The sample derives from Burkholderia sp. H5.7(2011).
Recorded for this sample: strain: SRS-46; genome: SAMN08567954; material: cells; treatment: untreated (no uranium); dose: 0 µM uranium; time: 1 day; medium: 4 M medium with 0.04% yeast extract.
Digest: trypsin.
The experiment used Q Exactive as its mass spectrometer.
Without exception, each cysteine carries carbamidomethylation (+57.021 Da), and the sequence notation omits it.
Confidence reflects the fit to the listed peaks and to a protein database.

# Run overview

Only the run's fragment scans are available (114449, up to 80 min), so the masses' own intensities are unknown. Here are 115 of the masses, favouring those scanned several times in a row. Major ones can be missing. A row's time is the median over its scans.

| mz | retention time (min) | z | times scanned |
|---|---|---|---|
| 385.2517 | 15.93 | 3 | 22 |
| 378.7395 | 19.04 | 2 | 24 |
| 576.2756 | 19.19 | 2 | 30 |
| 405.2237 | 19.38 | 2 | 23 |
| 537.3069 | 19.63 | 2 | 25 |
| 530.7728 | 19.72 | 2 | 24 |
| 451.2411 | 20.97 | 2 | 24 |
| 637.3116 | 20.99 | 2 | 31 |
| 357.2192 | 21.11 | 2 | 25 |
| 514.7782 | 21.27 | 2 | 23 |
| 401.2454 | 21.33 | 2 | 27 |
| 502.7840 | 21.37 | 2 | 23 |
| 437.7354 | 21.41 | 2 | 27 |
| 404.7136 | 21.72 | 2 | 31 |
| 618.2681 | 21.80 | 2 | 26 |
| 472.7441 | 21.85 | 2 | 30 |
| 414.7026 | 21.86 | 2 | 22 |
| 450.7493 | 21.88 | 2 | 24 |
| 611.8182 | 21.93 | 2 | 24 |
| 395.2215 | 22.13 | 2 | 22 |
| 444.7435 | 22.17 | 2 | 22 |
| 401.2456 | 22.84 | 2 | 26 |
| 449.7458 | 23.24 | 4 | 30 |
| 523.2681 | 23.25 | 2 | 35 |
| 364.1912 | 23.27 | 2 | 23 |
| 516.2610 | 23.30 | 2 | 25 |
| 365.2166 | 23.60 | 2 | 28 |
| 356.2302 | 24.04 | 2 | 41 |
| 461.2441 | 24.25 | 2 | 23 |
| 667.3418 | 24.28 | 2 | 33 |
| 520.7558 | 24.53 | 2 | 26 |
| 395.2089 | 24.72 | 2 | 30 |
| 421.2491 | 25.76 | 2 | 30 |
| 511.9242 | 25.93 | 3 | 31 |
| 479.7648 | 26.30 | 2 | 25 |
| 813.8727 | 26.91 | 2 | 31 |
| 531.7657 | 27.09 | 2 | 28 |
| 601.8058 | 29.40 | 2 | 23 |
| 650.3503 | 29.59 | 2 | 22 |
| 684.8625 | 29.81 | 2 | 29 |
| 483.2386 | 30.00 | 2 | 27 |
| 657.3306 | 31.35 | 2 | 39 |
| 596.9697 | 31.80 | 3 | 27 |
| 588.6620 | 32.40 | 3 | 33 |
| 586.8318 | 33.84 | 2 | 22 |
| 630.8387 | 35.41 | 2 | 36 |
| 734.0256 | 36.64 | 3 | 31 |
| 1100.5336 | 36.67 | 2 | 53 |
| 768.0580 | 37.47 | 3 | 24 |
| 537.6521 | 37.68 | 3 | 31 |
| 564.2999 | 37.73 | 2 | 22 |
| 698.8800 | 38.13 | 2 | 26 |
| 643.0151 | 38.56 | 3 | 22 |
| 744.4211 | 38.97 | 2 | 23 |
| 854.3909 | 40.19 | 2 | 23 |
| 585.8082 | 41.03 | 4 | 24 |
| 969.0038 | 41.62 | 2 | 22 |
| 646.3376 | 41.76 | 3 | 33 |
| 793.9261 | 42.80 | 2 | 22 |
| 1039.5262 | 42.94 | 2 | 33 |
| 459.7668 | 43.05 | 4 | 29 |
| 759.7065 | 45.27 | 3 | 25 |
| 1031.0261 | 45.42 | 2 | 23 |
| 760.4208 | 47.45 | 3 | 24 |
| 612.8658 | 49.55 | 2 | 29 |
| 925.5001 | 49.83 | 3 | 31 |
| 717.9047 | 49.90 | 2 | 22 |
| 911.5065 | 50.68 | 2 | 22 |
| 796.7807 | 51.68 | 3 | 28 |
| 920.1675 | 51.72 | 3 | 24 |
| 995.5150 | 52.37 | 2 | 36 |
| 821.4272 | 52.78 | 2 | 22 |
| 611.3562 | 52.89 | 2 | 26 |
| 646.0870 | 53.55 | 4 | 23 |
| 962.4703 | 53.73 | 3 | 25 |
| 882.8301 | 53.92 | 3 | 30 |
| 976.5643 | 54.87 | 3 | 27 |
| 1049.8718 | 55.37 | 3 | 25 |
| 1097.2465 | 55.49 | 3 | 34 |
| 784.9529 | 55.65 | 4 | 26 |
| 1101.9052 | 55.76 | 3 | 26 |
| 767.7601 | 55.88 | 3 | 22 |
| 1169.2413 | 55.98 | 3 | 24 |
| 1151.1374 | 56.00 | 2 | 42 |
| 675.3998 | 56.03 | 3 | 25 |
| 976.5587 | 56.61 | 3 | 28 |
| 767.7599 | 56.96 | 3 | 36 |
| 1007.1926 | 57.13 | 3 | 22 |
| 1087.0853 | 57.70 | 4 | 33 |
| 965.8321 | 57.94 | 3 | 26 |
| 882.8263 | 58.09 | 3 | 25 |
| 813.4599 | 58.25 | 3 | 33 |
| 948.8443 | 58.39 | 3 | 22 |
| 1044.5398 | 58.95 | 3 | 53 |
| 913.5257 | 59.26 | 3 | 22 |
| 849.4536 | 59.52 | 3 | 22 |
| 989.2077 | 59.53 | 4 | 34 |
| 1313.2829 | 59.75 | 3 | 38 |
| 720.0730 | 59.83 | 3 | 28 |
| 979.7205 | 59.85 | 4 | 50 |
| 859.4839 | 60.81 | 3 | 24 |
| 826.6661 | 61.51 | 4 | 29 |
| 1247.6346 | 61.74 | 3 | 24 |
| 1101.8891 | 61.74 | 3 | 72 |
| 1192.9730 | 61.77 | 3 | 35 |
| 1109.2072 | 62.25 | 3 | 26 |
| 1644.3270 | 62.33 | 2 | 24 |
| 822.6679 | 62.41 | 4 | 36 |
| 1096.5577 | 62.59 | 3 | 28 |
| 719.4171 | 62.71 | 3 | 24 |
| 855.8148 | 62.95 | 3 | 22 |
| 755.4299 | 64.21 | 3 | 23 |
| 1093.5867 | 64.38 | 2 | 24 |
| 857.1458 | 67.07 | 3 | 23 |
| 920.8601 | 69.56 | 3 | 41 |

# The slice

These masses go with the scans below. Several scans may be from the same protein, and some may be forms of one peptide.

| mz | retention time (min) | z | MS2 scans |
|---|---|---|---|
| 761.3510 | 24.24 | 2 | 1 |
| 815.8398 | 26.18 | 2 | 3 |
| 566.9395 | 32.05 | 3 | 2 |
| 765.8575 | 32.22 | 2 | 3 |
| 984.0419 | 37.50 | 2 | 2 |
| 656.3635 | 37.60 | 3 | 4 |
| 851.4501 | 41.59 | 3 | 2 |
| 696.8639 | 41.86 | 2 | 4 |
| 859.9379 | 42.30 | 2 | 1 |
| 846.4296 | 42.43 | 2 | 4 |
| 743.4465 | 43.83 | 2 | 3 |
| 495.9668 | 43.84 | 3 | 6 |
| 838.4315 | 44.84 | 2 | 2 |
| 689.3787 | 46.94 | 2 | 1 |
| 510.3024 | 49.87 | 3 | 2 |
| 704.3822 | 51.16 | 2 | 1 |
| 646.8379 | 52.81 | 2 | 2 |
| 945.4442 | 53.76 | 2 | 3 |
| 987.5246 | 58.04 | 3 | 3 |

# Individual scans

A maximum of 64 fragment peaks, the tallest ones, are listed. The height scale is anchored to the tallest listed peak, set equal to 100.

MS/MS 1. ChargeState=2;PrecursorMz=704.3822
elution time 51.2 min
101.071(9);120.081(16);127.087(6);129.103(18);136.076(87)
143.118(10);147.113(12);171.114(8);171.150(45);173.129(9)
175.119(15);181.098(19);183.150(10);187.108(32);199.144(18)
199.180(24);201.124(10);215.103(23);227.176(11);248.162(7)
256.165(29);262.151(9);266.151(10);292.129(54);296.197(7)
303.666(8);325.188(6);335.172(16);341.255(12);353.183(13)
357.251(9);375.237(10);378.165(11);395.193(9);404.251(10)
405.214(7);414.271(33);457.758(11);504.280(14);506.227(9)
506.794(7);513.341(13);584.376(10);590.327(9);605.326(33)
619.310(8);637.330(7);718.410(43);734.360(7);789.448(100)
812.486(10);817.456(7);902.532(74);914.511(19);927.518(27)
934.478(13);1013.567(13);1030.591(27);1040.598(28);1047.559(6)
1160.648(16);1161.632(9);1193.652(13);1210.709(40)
Assigned peaks:
ion	m/z
y7	789.448
imm. Y	136.076
y8	902.532
int. YQ	292.129
y6	718.410
y5	605.326
a2	187.108
y9	1030.591
b2	215.103
y1	175.119
y4	504.280
y10	1193.652
y9-NH3	1013.567
b3	378.165
y3	375.237
int. LS	201.124
b4	506.227
imm. Q	101.071
y2	262.151
int. LS-CO	173.129
b5	619.310
y9-H2O++	506.794
int. YQL	405.214
Ranking: {"DVYQLALTELSR": "almost certain"}
From: RNA pyrophosphohydrolase (rppH, A0ABM6NSN9, Burkholderia cepacia)

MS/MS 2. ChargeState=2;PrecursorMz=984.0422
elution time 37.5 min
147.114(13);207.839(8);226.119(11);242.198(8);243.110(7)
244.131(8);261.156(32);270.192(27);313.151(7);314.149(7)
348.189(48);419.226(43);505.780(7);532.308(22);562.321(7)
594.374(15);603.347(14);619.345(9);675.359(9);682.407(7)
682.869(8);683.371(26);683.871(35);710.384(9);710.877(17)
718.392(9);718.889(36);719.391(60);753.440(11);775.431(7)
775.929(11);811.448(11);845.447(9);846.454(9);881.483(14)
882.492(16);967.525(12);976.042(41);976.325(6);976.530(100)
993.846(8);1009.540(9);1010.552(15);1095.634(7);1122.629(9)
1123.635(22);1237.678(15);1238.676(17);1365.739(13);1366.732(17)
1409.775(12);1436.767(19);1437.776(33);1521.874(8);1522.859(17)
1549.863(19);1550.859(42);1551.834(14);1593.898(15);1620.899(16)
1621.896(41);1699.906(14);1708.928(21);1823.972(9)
Assigned peaks:
ion	m/z
y3	348.189
y4	419.226
y2	261.156
b2	270.192
y5	532.308
b6	594.374
y6	603.347
b9	881.483
y1	147.114
int. PGA	226.119
b14++	718.392
b10	1009.540
b11	1122.629
y8	845.447
a2	242.198
y2-NH3	244.131
b13++	682.869
int. NQA	314.149
Ranking: {"RLPGAVSAEQLNQALASNK": "almost certain"}
From: Thiol:disulfide interchange protein (WJ33_26410, A0A103RDT1, Burkholderia ubonensis)

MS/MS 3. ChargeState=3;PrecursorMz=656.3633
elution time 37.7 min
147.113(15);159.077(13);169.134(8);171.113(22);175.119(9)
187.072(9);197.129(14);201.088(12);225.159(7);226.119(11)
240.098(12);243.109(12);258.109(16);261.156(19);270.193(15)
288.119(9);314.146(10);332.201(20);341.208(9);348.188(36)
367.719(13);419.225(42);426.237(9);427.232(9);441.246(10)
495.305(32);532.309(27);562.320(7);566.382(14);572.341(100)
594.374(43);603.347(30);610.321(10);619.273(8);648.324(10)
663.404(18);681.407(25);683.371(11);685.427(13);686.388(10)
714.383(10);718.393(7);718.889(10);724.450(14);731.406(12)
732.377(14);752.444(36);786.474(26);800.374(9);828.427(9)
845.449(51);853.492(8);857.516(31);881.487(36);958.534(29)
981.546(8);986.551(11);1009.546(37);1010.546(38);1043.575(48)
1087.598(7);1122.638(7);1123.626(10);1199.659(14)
Same neutral mass as scan 2, in a different charge state and at about the same time. The peaks in common include scan 2's b14++, y1, y2, y3, y4, y5, y6 and y8.
Assigned peaks:
ion	m/z
y8	845.449
b6	594.374
y4	419.225
b10 iso1	1010.546
b10	1009.546
y3	348.188
b8	752.444
b9	881.487
b5	495.305
y6	603.347
y9	958.534
y5	532.309
b7	681.407
b7-H2O++	332.201
y2	261.156
int. EQ	258.109
b2	270.193
y1	147.113
a6	566.382
a8	724.450
int. SA	159.077
b8-H2O++	367.719
y7	731.406
int. EQ-H2O	240.098
int. AE	201.088
int. NQ	243.109
int. PGA	226.119
b14++ iso1	718.889
int. NQA	314.146
b12-NH3++	610.321
y7-NH3	714.383
b9++	441.246
y8-NH3	828.427
int. SAE	288.119
b3-H2O++	175.119
int. LNQA	427.232
b7++	341.208
a9	853.492
a10	981.546
b11	1122.638
b14++	718.393
Ranking: {"RLPGAVSAEQLNQALASNK": "almost certain"}
From: Thiol:disulfide interchange protein (WJ33_26410, A0A103RDT1, Burkholderia ubonensis)
Probably mixed in: IGVGEATIPSLQK, 2+, precursor 656.88. Ions: b2 171.113, y5 572.341, y6 685.427, y7 786.474, y8 857.516, y9 986.551, y10 1043.575, y12 1199.659

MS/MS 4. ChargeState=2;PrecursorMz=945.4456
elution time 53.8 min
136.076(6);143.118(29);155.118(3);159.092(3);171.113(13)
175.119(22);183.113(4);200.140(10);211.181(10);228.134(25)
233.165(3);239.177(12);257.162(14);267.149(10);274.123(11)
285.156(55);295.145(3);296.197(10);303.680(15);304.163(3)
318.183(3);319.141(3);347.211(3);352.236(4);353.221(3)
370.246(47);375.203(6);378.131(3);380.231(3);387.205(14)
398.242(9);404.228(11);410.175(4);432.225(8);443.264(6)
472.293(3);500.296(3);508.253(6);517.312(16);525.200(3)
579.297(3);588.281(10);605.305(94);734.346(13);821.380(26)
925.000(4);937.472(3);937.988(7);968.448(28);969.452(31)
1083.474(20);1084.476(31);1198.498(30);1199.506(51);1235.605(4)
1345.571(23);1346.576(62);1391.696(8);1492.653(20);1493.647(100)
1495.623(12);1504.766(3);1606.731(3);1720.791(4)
Assigned peaks:
ion	m/z
y5	605.305
b4	285.156
a5	370.246
y8 iso1	969.452
y10	1198.498
a2	143.118
y8	968.448
y7	821.380
b3	228.134
y11	1345.571
y1	175.119
y9	1083.474
y12	1492.653
a4	257.162
b2	171.113
y6	734.346
y5-NH3	588.281
int. FF-CO	267.149
a3	200.140
b5	398.242
int. GGIF	375.203
y4	508.253
int. FDD	378.131
b5-H2O	380.231
int. FF	295.145
int. GIF	318.183
y2	304.163
int. FFDD	525.200
Ranking: {"GIGGIFFDDFSEPGFER": "more likely than not", "GIGGIFFDDYAEPGFER": "less likely"}
Another sequence also explains some of the peaks.
From: Oxygen-dependent coproporphyrinogen-III oxidase (hemF, A0AA88Z5A6, Burkholderia cepacia), if the peptide is right

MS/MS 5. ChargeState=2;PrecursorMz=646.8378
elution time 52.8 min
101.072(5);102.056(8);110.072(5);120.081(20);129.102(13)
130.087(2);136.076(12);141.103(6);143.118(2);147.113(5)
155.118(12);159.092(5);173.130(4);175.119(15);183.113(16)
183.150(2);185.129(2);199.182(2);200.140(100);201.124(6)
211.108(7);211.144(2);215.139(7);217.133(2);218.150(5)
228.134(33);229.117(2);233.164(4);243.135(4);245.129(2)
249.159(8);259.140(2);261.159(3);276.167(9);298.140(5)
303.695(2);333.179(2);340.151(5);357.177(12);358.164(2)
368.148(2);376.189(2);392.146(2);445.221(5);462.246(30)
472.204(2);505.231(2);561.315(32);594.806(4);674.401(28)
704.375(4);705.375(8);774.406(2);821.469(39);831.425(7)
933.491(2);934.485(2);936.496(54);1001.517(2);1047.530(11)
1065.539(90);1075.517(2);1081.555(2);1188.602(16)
Assigned peaks:
ion	m/z
a2	200.140
y8	1065.539
y7	936.496
y6	821.469
b2	228.134
y4	561.315
y3	462.246
y5	674.401
imm. F	120.081
y1	175.119
b3	357.177
y8-H2O	1047.530
y2	276.167
imm. E	102.056
b2-NH3	211.108
int. LE-CO	215.139
b7	831.425
y3-NH3	445.221
b3-NH3	340.151
imm. W	159.092
int. FL-CO	233.164
int. LE	243.135
int. FL	261.159
b4	472.204
int. EDF	392.146
int. LEDF	505.231
int. LED	358.164
int. DFL	376.189
y2-NH3	259.140
Ranking: {"NLEDFLVWTR": "almost certain"}
From: Lytic murein transglycosylase B (BW685_28705, A0A1R1J4E7, Burkholderia ubonensis)

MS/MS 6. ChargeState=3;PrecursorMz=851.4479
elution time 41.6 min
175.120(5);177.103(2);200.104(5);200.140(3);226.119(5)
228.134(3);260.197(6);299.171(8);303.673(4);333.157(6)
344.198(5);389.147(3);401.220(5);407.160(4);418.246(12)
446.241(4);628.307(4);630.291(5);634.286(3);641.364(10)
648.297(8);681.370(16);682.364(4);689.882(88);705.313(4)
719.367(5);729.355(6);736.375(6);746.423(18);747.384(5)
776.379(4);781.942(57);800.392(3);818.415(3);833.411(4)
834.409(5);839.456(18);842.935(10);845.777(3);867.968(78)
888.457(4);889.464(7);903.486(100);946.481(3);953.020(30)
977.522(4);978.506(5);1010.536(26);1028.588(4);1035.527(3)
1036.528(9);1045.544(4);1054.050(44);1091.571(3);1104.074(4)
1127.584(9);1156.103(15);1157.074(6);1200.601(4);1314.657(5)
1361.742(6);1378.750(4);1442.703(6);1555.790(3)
Assigned peaks:
ion	m/z
y19++	903.486
y14++	689.882
y18++	867.968
y16++	781.942
y22++	1054.050
y20++	953.020
y21++	1010.536
y15++	746.423
y17++	839.456
y14-NH3++	681.370
y24++	1156.103
a5	418.246
y23++	1127.584
b7	648.297
b4	299.171
y14-NH3	1361.742
b8-H2O	729.355
b7-H2O	630.291
int. PQ	226.119
y1	175.120
b5	446.241
y14	1378.750
int. GFSD	407.160
y22-NH3++	1045.544
int. GIG	228.134
precursor-NH3+++	845.777
b9-H2O	800.392
Ranking: {"AGIGFSDVAGDALPPSASAARPQLAGR": "almost certain"}
From: Oxygen-dependent coproporphyrinogen-III oxidase (hemF, A0AA88Z5A6, Burkholderia cepacia)

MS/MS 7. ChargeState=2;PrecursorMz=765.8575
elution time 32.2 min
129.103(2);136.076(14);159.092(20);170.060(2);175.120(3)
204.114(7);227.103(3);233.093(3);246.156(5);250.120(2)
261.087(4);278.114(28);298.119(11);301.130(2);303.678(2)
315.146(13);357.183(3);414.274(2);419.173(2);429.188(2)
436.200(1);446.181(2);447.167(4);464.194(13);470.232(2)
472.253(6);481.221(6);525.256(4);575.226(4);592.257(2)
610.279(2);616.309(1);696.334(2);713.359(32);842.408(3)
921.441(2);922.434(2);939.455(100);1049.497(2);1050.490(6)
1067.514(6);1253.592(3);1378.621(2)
Assigned peaks:
ion	m/z
y9	939.455
y7	713.359
b2	278.114
imm. W	159.092
imm. Y	136.076
int. WQ	315.146
b3	464.194
y10	1067.514
y4	472.253
y10-NH3	1050.490
y2	246.156
b4-NH3	575.226
y10-H2O++	525.256
b2-NH3	261.087
b3-NH3	447.167
y11	1253.592
y1	175.120
y8	842.408
y7++	357.183
int. PE	227.103
int. NW	301.130
int. NWQ	429.188
b4	592.257
y7-NH3	696.334
y9-NH3	922.434
y9-H2O	921.441
y9++	470.232
b3-H2O	446.181
a2	250.120
y10-H2O	1049.497
a3	436.200
y6	616.309
Ranking: {"YNWQPEPGSPEAR": "almost certain"}
From: Oxygen-dependent coproporphyrinogen-III oxidase (hemF, A0AA88Z5A6, Burkholderia cepacia)

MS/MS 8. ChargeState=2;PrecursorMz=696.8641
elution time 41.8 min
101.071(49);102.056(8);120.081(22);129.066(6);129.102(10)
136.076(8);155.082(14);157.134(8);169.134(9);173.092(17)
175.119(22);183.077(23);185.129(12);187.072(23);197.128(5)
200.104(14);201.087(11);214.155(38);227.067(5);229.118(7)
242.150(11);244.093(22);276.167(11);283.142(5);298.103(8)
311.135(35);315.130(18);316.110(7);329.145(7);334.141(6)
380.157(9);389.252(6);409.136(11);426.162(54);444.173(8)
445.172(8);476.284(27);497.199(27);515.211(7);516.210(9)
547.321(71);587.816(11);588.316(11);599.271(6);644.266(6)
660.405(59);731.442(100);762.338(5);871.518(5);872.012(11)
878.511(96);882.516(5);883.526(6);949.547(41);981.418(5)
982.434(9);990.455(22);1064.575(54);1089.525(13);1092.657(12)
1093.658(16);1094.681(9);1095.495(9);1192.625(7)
Assigned peaks:
ion	m/z
y7	731.442
y8	878.511
y5	547.321
y6	660.405
y10	1064.575
b4-H2O	426.162
imm. Q	101.071
y9	949.547
b3-H2O	311.135
y4	476.284
b5-H2O	497.199
b2-H2O	183.077
int. DA	187.072
imm. F	120.081
y1	175.119
int. QD	244.093
int. AQD	315.130
a2	173.092
int. AQ	200.104
int. AI	185.129
y2	276.167
b2	201.087
y11-H2O++ iso1	588.316
y11-H2O++	587.816
int. AI-CO	157.134
a1	102.056
b4	444.173
y11	1192.625
b5	515.211
b3	329.145
b6-H2O	644.266
y3	389.252
int. DAF	334.141
Ranking: {"EAQDAFAIASLTR": "almost certain"}
From: Acetyl-CoA acetyltransferase (VL15_14050, A0A0J5WZ63, Burkholderia cepacia)

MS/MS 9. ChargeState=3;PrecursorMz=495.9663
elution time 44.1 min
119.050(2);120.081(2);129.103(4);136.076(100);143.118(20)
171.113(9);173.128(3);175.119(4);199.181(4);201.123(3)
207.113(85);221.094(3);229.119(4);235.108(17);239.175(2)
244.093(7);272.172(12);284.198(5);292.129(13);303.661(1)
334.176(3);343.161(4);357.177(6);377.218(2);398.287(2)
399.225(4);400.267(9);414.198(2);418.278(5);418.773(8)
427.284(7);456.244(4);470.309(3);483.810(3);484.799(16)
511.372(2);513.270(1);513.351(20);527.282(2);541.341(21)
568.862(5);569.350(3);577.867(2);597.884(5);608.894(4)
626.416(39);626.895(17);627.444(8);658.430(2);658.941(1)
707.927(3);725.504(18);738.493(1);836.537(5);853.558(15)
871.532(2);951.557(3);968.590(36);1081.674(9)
Assigned peaks:
ion	m/z
imm. Y	136.076
a2	207.113
y8	968.590
y9++	541.341
int. GL-CO	143.118
y4	513.351
y6	725.504
b2	235.108
y8++	484.799
y7	853.558
b3	292.129
y2	272.172
y3	400.267
int. GL	171.113
y9	1081.674
y7-NH3++	418.773
y7++	427.284
int. DQ	244.093
int. IDQ	357.177
y10++	597.884
int. GLI	284.198
y7-NH3	836.537
int. IDQV	456.244
int. GLID	399.225
int. ID	229.119
int. DQV	343.161
y12++	707.927
int. YG	221.094
int. YGL	334.176
y8-NH3	951.557
int. ID-CO	201.123
int. LLKR	511.372
int. LKR	398.287
Ranking: {"AYGLIDQVLLKRP": "almost certain"}
From: ATP-dependent Clp protease proteolytic subunit (clpP, A0A125BKY4, Burkholderia ubonensis)

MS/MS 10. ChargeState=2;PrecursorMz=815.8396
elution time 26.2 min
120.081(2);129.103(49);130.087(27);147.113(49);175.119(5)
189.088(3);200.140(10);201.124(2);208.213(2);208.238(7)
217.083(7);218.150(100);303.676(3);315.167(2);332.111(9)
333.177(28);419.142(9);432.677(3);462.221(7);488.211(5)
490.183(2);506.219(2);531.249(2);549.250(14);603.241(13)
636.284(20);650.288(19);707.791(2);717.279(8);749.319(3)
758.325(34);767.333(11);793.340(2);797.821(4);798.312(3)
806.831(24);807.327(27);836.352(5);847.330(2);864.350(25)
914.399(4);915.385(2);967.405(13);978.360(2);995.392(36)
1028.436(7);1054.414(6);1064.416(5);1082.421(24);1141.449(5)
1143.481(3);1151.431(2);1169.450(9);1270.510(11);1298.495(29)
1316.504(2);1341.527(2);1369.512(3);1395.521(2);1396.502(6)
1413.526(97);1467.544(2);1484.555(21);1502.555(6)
Assigned peaks:
ion	m/z
y2	218.150
b12	1413.526
y1	147.113
y1-H2O	129.103
b8	995.392
y13++	758.325
b11	1298.495
y3	333.177
y1-NH3	130.087
precursor-NH3++	807.327
b7	864.350
b9	1082.421
precursor-H2O++	806.831
b13	1484.555
y6	636.284
y11++	650.288
y5	549.250
b5	603.241
y7	767.333
a11	1270.510
y2-H2O	200.140
int. SSED	419.142
b3	332.111
b10	1169.450
b6	717.279
y9	1028.436
b2	217.083
y4	462.221
b12-NH3	1396.502
a7	836.352
b4	488.211
b9-H2O	1064.416
y8	914.399
b7++	432.677
y7-H2O	749.319
y10	1143.481
a2	189.088
b10-H2O	1151.431
b8-NH3	978.360
imm. F	120.081
b12-H2O	1395.521
y3-H2O	315.167
y2-NH3	201.124
b13-NH3	1467.544
y5-H2O	531.249
y12++	707.791
b7-NH3	847.330
Ranking: {"DTDRDNFMSSEDAK": "almost certain"}
From: ATP-dependent Clp protease proteolytic subunit (clpP, A0A125BKY4, Burkholderia ubonensis)

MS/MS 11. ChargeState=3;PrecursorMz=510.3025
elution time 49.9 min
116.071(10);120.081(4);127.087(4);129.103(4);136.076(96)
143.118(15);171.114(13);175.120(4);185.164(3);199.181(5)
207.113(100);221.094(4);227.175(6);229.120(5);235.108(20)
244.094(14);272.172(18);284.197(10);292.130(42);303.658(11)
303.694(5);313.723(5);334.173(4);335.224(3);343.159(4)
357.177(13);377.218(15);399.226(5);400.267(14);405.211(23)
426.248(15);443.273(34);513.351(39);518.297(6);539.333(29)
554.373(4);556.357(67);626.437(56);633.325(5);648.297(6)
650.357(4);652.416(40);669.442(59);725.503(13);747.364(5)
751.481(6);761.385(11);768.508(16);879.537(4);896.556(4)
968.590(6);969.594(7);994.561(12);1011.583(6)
Compared with scan 9, the neutral mass is about 43.01 Da heavier. Recurring here: scan 9's b2, b3 and y2. Shifted by that mass: scan 9's y3 to 443.273, y4 to 556.357, y6 to 768.508, y8 to 1011.583.
Assigned peaks:
ion	m/z
a2	207.113
imm. Y	136.076
y4	556.357
y5	669.442
b3	292.130
y5-NH3	652.416
y3	443.273
y4-NH3	539.333
b4	405.211
b2	235.108
y2	272.172
y6	768.508
int. GL-CO	143.118
a4	377.218
y3-NH3	426.248
int. DQ	244.094
int. IDQ	357.177
int. GL	171.114
y8-NH3	994.561
b7	761.385
int. GLI	284.197
y1	116.071
y6-NH3	751.481
int. LI	227.175
y8	1011.583
b5	518.297
int. LI-CO	199.181
int. ID	229.120
int. GLID	399.226
b6	633.325
y7-NH3	879.537
int. DQV	343.159
int. YG	221.094
y5++	335.224
Ranking: {"AYGLIDQVLLK(carb)RP": "highly likely"}
From: ATP-dependent Clp protease proteolytic subunit (clpP, A0A125BKY4, Burkholderia ubonensis)

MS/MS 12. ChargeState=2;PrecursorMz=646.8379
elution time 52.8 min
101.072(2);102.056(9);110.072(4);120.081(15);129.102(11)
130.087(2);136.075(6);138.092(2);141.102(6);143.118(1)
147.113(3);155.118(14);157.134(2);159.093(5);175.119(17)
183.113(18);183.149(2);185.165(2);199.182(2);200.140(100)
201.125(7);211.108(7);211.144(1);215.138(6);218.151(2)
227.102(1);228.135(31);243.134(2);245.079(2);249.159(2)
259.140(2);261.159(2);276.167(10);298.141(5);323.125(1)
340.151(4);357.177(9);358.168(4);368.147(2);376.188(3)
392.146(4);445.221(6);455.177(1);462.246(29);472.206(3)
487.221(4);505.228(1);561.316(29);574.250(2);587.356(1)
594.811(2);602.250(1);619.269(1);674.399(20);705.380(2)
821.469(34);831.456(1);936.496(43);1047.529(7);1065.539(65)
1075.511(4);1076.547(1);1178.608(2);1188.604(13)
The same precursor as scan 5 and at about the same time. The peaks in common include scan 5's y1, y2, y3, y4, y5, y6, y7 and y8.
Assigned peaks:
ion	m/z
a2	200.140
y8	1065.539
y7	936.496
y6	821.469
b2	228.135
y3	462.246
y4	561.316
y5	674.399
y1	175.119
imm. F	120.081
y2	276.167
imm. E	102.056
b3	357.177
y8-H2O	1047.529
b2-NH3	211.108
y3-NH3	445.221
int. LE-CO	215.138
imm. W	159.093
b3-NH3	340.151
int. EDF	392.146
int. DFL	376.188
b4	472.206
int. LE	243.134
int. ED	245.079
int. FL	261.159
y2-NH3	259.140
b5	619.269
b4-NH3	455.177
int. LEDF	505.228
b5-NH3	602.250
Ranking: {"NLEDFLVWTR": "almost certain"}
From: Lytic murein transglycosylase B (BW685_28705, A0A1R1J4E7, Burkholderia ubonensis)

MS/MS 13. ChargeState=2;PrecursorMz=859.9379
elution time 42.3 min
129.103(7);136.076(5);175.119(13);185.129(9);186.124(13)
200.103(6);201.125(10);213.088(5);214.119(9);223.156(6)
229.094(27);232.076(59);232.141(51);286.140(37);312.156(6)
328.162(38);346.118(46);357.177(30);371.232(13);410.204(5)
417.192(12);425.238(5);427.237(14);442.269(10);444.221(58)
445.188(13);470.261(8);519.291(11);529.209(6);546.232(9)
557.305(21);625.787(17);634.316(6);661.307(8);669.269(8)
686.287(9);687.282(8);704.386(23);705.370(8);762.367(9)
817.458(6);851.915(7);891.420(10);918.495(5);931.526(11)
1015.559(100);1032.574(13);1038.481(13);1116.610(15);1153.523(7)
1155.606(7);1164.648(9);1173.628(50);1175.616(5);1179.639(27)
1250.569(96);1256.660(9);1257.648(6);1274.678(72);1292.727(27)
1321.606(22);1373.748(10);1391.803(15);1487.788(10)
Assigned peaks:
ion	m/z
y9	1015.559
y12	1274.678
b2	232.076
y4	444.221
y2	232.141
y11	1173.628
b3	346.118
int. TGTP	357.177
y5	557.305
y10	1116.610
y1	175.119
b4	445.188
int. NV-CO	186.124
a4	417.192
y13	1373.748
y14	1487.788
int. VT	201.125
y12-H2O	1256.660
b7-H2O	686.287
int. NV	214.119
b5	546.232
b7-NH3	687.282
y7	817.458
b5-NH3	529.209
int. PD	213.088
Ranking: {"(carb)-GMNVTGTPTIFLPDGR": "more likely than not"}
From: Thiol:disulfide interchange protein (WJ33_26410, A0A103RDT1, Burkholderia ubonensis), if the peptide is right

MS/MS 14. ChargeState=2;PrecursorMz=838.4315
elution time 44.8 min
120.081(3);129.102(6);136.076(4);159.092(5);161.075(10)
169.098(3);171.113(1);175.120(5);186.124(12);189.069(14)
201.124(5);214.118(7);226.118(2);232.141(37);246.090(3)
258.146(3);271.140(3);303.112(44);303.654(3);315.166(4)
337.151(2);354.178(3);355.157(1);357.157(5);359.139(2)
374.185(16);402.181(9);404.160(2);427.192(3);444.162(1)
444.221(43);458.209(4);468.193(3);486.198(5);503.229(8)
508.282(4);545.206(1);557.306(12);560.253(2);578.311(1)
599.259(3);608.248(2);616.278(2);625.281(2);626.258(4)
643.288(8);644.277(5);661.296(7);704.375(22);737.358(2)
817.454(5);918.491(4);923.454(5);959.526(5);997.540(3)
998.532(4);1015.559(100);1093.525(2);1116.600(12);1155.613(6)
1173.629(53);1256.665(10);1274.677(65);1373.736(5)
Assigned peaks:
ion	m/z
y9	1015.559
y12	1274.677
y11	1173.629
b3	303.112
y4	444.221
y2	232.141
y6	704.375
a4	374.185
b2	189.069
y5	557.306
y10	1116.600
int. NV-CO	186.124
a2	161.075
y12-H2O	1256.665
b4	402.181
b7-H2O	643.288
b5	503.229
int. NV	214.118
b7	661.296
y11-H2O	1155.613
b7-NH3	644.277
b5-NH3	486.198
y13	1373.736
y1	175.120
int. VT	201.124
y7	817.454
int. NVT	315.166
y9++	508.282
y9-NH3	998.532
int. MN	246.090
imm. F	120.081
int. VTG	258.146
y4-NH3	427.192
y9-H2O	997.540
b6	560.253
y11-H2O++	578.311
Ranking: {"GMNVTGTPTIFLPDGR": "almost certain"}
From: Thiol:disulfide interchange protein (WJ33_26410, A0A103RDT1, Burkholderia ubonensis)

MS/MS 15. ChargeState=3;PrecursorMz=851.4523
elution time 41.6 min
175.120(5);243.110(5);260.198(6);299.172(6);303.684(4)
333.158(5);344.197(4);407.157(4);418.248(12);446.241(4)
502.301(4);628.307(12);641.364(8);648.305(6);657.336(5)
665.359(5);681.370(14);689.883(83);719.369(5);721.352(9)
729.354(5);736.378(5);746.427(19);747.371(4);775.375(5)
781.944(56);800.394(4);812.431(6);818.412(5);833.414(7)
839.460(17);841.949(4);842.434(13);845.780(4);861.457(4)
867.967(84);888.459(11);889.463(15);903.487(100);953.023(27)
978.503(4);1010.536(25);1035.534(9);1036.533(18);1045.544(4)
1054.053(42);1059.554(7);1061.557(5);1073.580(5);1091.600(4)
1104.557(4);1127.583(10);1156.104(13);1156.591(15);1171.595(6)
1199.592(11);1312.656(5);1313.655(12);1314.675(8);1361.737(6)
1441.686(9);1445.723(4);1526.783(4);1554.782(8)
The same precursor as scan 6 and at about the same time. Recurring here: that scan's y17++, y18++, y19++, y20++, y21++, y22++, y23++ and y24++.
Assigned peaks:
ion	m/z
y19++	903.487
y18++	867.967
y14++	689.883
y16++	781.944
y22++	1054.053
y20++	953.023
y21++	1010.536
y15++	746.427
y17++	839.460
y14-NH3++	681.370
y24++	1156.104
a5	418.248
y23++	1127.583
b4	299.172
b7	648.305
y14-NH3	1361.737
b8-H2O	729.354
y1	175.120
b9	818.412
precursor-NH3+++	845.780
b8	747.371
int. GFSD	407.157
b9-H2O	800.394
b5	446.241
y22-NH3++	1045.544
Ranking: {"AGIGFSDVAGDALPPSASAARPQLAGR": "almost certain"}
From: Oxygen-dependent coproporphyrinogen-III oxidase (hemF, A0AA88Z5A6, Burkholderia cepacia)

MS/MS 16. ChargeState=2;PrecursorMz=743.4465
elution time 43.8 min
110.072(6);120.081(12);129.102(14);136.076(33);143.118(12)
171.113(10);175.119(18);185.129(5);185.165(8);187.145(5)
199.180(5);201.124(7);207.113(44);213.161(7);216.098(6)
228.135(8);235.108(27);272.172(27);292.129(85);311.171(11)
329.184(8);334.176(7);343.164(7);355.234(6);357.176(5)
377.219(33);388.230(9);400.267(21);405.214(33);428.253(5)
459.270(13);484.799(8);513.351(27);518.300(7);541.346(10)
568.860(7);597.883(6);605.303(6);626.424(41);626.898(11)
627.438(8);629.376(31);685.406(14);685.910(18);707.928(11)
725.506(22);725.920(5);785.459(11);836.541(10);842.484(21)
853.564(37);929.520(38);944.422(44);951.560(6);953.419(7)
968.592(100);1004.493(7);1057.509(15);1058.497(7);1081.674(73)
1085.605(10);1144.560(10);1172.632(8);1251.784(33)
The same neutral mass as scan 9, in a different charge state and at about the same time. Shared peaks include that scan's y6, y7, y8, y8++, y9, y9++, y10++ and y12++.
Assigned peaks:
ion	m/z
y8	968.592
b3	292.129
y9	1081.674
a2	207.113
y7	853.564
y11	1251.784
imm. Y	136.076
b4	405.214
a4	377.219
b2	235.108
y4	513.351
y2	272.172
y6	725.506
y3	400.267
b12++	685.910
int. GL-CO	143.118
y12++	707.928
y9++	541.346
y7-NH3	836.541
int. GL	171.113
int. QV	228.135
int. VL-CO	185.165
y8++	484.799
b5	518.300
int. DQV	343.164
int. VL	213.161
int. YGL	334.176
y8-NH3	951.560
y10++	597.883
int. IDQ	357.176
Ranking: {"AYGLIDQVLLKRP": "almost certain"}
From: ATP-dependent Clp protease proteolytic subunit (clpP, A0A125BKY4, Burkholderia ubonensis)

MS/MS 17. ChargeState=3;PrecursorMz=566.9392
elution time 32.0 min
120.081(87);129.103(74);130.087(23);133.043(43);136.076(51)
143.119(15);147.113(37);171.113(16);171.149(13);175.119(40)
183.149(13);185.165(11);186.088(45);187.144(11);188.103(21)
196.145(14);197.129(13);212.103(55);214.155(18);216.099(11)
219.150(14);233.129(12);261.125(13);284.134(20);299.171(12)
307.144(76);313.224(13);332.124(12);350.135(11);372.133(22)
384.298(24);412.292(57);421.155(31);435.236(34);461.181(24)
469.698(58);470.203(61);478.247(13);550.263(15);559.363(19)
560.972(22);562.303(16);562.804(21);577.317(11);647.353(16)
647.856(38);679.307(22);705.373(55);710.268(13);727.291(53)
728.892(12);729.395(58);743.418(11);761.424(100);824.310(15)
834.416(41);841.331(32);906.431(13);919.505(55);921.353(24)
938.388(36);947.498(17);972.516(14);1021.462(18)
Assigned peaks:
ion	m/z
b7	761.424
imm. F	120.081
y2	307.144
y1-H2O	129.103
y3	470.203
y7++	469.698
b4	412.292
int. PN	212.103
y5	727.291
imm. Y	136.076
imm. C(cam)	133.043
y1	147.113
y7	938.388
y6	841.331
int. CPY	421.155
y7-NH3++	461.181
y7-NH3	921.353
a4	384.298
y1-NH3	130.087
int. PNC	372.133
y4++	284.134
b5	559.363
int. AV	171.113
int. AV-CO	143.119
y6-NH3	824.310
b9	972.516
b3	313.224
int. PY	261.125
b9-NH3++	478.247
y5-NH3	710.268
int. FSD-H2O	332.124
int. PY-CO	233.129
int. FSD	350.135
Ranking: {"KIAVFSDPNCPYCK": "almost certain"}
From: Thiol:disulfide interchange protein (WJ33_26410, A0A103RDT1, Burkholderia ubonensis)
Probably mixed in: LDNLEDPYR, 2+, precursor 567.78. Ions: y1 175.119, y3 435.236, y4 550.263, y5 679.307, y7 906.431, y8 1021.462

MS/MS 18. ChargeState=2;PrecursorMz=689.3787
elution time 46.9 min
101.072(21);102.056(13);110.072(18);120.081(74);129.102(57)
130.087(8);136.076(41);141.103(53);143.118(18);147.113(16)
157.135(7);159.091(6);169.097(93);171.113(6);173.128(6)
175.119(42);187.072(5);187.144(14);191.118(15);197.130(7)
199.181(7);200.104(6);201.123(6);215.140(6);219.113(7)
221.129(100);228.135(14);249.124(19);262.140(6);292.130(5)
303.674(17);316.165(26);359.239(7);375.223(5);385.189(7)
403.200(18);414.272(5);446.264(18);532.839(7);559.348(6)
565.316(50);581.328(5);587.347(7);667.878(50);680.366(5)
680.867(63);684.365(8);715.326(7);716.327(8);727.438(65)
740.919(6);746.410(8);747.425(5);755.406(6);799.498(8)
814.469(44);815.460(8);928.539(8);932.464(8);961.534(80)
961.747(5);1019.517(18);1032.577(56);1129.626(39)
Assigned peaks:
ion	m/z
a2	221.129
int. PA	169.097
y9	961.534
imm. F	120.081
y7	727.438
precursor-NH3++	680.867
y1-H2O	129.102
y10	1032.577
int. PA-CO	141.103
y11++	565.316
y8	814.469
y11	1129.626
int. FPA	316.165
b2	249.124
int. PAFS	403.200
y4	446.264
y1	147.113
int. AF-CO	191.118
y1-NH3	130.087
int. AF	219.113
y2	262.140
y5	559.348
y3	375.223
int. PALALD	581.328
precursor-H2O++	680.366
Ranking: {"TFPAFSPALALDK": "almost certain"}
From: Endonuclease (WT26_19770, A0A1B4PVS7, Burkholderia cepacia)

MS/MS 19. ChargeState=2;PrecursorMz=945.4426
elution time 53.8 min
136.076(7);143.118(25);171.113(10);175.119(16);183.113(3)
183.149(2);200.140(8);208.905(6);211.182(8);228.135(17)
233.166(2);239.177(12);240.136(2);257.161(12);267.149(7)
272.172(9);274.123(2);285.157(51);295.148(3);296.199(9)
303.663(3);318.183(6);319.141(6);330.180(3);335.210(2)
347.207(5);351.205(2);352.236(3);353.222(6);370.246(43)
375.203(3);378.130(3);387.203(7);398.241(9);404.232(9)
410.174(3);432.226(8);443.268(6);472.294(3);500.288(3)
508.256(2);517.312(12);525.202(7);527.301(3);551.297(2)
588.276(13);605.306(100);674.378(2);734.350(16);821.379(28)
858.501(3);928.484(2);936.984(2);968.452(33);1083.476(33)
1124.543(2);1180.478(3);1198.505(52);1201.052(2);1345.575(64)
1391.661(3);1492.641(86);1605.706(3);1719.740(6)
Assigned peaks:
ion	m/z
y5	605.306
y12	1492.641
y11	1345.575
y10	1198.505
b4	285.157
a5	370.246
y8	968.452
y9	1083.476
y7	821.379
a2	143.118
b3	228.135
y1	175.119
y6	734.350
y5-NH3	588.276
a4	257.161
b2	171.113
b5	398.241
a3	200.140
int. FFDD	525.202
b4-H2O	267.149
int. GIF	318.183
int. GGIF	375.203
int. FDD	378.130
int. FFD	410.174
b6-H2O	527.301
y4	508.256
Ranking: {"GIGGIFFDDFSEPGFER": "almost certain"}
From: Oxygen-dependent coproporphyrinogen-III oxidase (hemF, A0AA88Z5A6, Burkholderia cepacia)

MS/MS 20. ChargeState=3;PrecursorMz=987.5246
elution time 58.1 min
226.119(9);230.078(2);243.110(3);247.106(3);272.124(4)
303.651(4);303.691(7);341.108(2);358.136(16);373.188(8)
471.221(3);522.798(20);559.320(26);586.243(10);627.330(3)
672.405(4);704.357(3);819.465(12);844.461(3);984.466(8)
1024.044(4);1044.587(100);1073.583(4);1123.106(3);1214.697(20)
Assigned peaks:
ion	m/z
y9	1044.587
y5	559.320
y9++	522.798
y11	1214.697
b3	358.136
b5	586.243
int. PQ	226.119
b9	984.466
int. PQF	373.188
int. PSS	272.124
y6	672.405
b4	471.221
int. NQ	243.110
b2	230.078
b3-NH3	341.108
Ranking: {"DNQLDPTTVLGSYTGAIGIPQFLPSSIR": "highly likely"}
From: Lytic murein transglycosylase B (BW685_28705, A0A1R1J4E7, Burkholderia ubonensis)

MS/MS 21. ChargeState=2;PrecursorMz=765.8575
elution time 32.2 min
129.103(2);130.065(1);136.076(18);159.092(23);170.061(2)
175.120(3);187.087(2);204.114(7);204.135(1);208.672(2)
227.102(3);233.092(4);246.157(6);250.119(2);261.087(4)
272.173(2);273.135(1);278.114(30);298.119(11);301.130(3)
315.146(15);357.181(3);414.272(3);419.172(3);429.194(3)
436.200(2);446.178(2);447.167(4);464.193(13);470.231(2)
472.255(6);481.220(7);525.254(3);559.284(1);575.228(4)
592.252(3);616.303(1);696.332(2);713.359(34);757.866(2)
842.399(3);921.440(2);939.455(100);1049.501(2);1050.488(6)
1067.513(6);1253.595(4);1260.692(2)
The same precursor as scan 7 and at about the same time. Recurring here: that scan's y6, y7, y7++, y8, y9, y9++, y10 and y11.
Assigned peaks:
ion	m/z
y9	939.455
y7	713.359
b2	278.114
imm. W	159.092
imm. Y	136.076
int. WQ	315.146
b3	464.193
y4	472.255
y2	246.157
y10	1067.513
y10-NH3	1050.488
b4-NH3	575.228
b2-NH3	261.087
b3-NH3	447.167
y11	1253.595
y7++	357.181
int. NW	301.130
b4	592.252
int. PE	227.102
y1	175.120
y8	842.399
y10-H2O++	525.254
a2	250.119
y9++	470.231
y9-H2O	921.440
y7-NH3	696.332
y10-H2O	1049.501
b3-H2O	446.178
a3	436.200
int. NW-CO	273.135
y6	616.303
y5	559.284
Ranking: {"YNWQPEPGSPEAR": "almost certain"}
From: Oxygen-dependent coproporphyrinogen-III oxidase (hemF, A0AA88Z5A6, Burkholderia cepacia)

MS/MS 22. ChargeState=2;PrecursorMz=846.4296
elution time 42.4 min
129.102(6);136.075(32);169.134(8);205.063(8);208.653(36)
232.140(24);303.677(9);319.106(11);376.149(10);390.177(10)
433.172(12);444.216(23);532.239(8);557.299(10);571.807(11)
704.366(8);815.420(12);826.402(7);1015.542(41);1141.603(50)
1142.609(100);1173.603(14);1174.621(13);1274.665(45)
Relative to scan 14, the neutral mass is about 16.00 Da heavier. Shared peaks include scan 14's y2, y4, y5, y6, y9, y11 and y12. Shifted by that mass: scan 14's b2 to 205.063, b3 to 319.106.
Assigned peaks:
ion	m/z
y12	1274.665
y9	1015.542
y2	232.140
y4	444.216
y11	1173.603
b3	319.106
y5	557.299
b2	205.063
y6	704.366
Ranking: {"GM(ox)NVTGTPTIFLPDGR": "almost certain"}
From: Thiol:disulfide interchange protein (WJ33_26410, A0A103RDT1, Burkholderia ubonensis)

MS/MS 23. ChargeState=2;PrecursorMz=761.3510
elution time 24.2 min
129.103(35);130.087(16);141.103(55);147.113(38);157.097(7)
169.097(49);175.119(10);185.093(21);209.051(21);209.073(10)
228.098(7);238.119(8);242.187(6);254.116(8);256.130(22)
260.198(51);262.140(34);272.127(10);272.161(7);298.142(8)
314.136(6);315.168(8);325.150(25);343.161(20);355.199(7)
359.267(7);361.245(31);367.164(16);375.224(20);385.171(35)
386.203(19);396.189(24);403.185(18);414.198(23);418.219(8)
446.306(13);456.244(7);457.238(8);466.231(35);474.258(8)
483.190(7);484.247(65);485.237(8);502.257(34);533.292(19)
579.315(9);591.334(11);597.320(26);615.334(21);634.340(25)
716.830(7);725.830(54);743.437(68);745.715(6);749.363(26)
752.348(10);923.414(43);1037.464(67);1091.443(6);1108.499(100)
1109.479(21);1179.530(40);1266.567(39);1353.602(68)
Assigned peaks:
ion	m/z
y13	1353.602
a2	141.103
y14++	725.830
b2	169.097
y1	147.113
y1-H2O	129.103
y2	262.140
y7	749.363
y6	634.340
y3	375.224
y5	533.292
b4-NH3	367.164
y1-NH3	130.087
precursor-H2O++	752.348
int. SAL	272.161
y14-H2O++	716.830
Ranking: {"APTNAASCDTSALDK": "almost certain"}
From: Thiol:disulfide interchange protein (WJ33_26410, A0A103RDT1, Burkholderia ubonensis)

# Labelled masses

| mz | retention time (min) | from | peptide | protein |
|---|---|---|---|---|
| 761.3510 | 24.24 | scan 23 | APTNAASCDTSALDK | Thiol:disulfide interchange protein (A0A103RDT1) |
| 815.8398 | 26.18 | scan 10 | DTDRDNFMSSEDAK | clpP |
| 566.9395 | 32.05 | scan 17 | KIAVFSDPNCPYCK | Thiol:disulfide interchange protein (A0A103RDT1) |
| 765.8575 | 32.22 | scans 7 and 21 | YNWQPEPGSPEAR | hemF |
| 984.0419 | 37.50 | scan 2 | RLPGAVSAEQLNQALASNK | Thiol:disulfide interchange protein (A0A103RDT1) |
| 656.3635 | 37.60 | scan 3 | RLPGAVSAEQLNQALASNK | Thiol:disulfide interchange protein (A0A103RDT1) |
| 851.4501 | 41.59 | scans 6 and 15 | AGIGFSDVAGDALPPSASAARPQLAGR | hemF |
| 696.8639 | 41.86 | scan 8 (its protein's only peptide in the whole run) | EAQDAFAIASLTR | Acetyl-CoA acetyltransferase (A0A0J5WZ63) (rests on one peptide) |
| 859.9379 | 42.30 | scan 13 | (carb)-GMNVTGTPTIFLPDGR (uncertain) | Thiol:disulfide interchange protein (A0A103RDT1), if the peptide is right |
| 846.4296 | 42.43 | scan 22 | GM(ox)NVTGTPTIFLPDGR | Thiol:disulfide interchange protein (A0A103RDT1) |
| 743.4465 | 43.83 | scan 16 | AYGLIDQVLLKRP | clpP |
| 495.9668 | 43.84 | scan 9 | AYGLIDQVLLKRP | clpP |
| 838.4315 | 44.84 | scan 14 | GMNVTGTPTIFLPDGR | Thiol:disulfide interchange protein (A0A103RDT1) |
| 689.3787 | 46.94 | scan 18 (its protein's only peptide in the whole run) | TFPAFSPALALDK | Endonuclease (A0A1B4PVS7) (rests on one peptide) |
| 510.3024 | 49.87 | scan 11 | AYGLIDQVLLK(carb)RP | clpP |
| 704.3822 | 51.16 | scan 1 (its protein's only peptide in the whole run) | DVYQLALTELSR | rppH (rests on one peptide) |
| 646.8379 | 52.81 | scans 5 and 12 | NLEDFLVWTR | Lytic murein transglycosylase B (A0A1R1J4E7) |
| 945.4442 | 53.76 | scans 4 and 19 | GIGGIFFDDFSEPGFER | hemF |
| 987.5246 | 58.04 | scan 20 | DNQLDPTTVLGSYTGAIGIPQFLPSSIR | Lytic murein transglycosylase B (A0A1R1J4E7) |

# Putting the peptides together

- Scans 2, 3, 14, 17, 22 and 23: 4 peptides of Thiol:disulfide interchange protein (WJ33_26410, A0A103RDT1, Burkholderia ubonensis). These scans cover residues 122-135, 187-201 and 208-242 of its 242 residues. Scan 13 may belong here too.
- Scans 5, 12 and 20: 2 peptides of Lytic murein transglycosylase B (BW685_28705, A0A1R1J4E7, Burkholderia ubonensis). These scans cover residues 211-248 of its 407 residues.
- Scans 6, 7, 15, 19 and 21: 3 peptides of Oxygen-dependent coproporphyrinogen-III oxidase (hemF, A0AA88Z5A6, Burkholderia cepacia). These scans cover residues 65-91, 188-204 and 283-295 of its 307 residues. Scan 4 may belong here too.
- Scans 9, 10, 11 and 16: 2 peptides of ATP-dependent Clp protease proteolytic subunit (clpP, A0A125BKY4, Burkholderia ubonensis). These scans cover residues 191-217 of its 217 residues.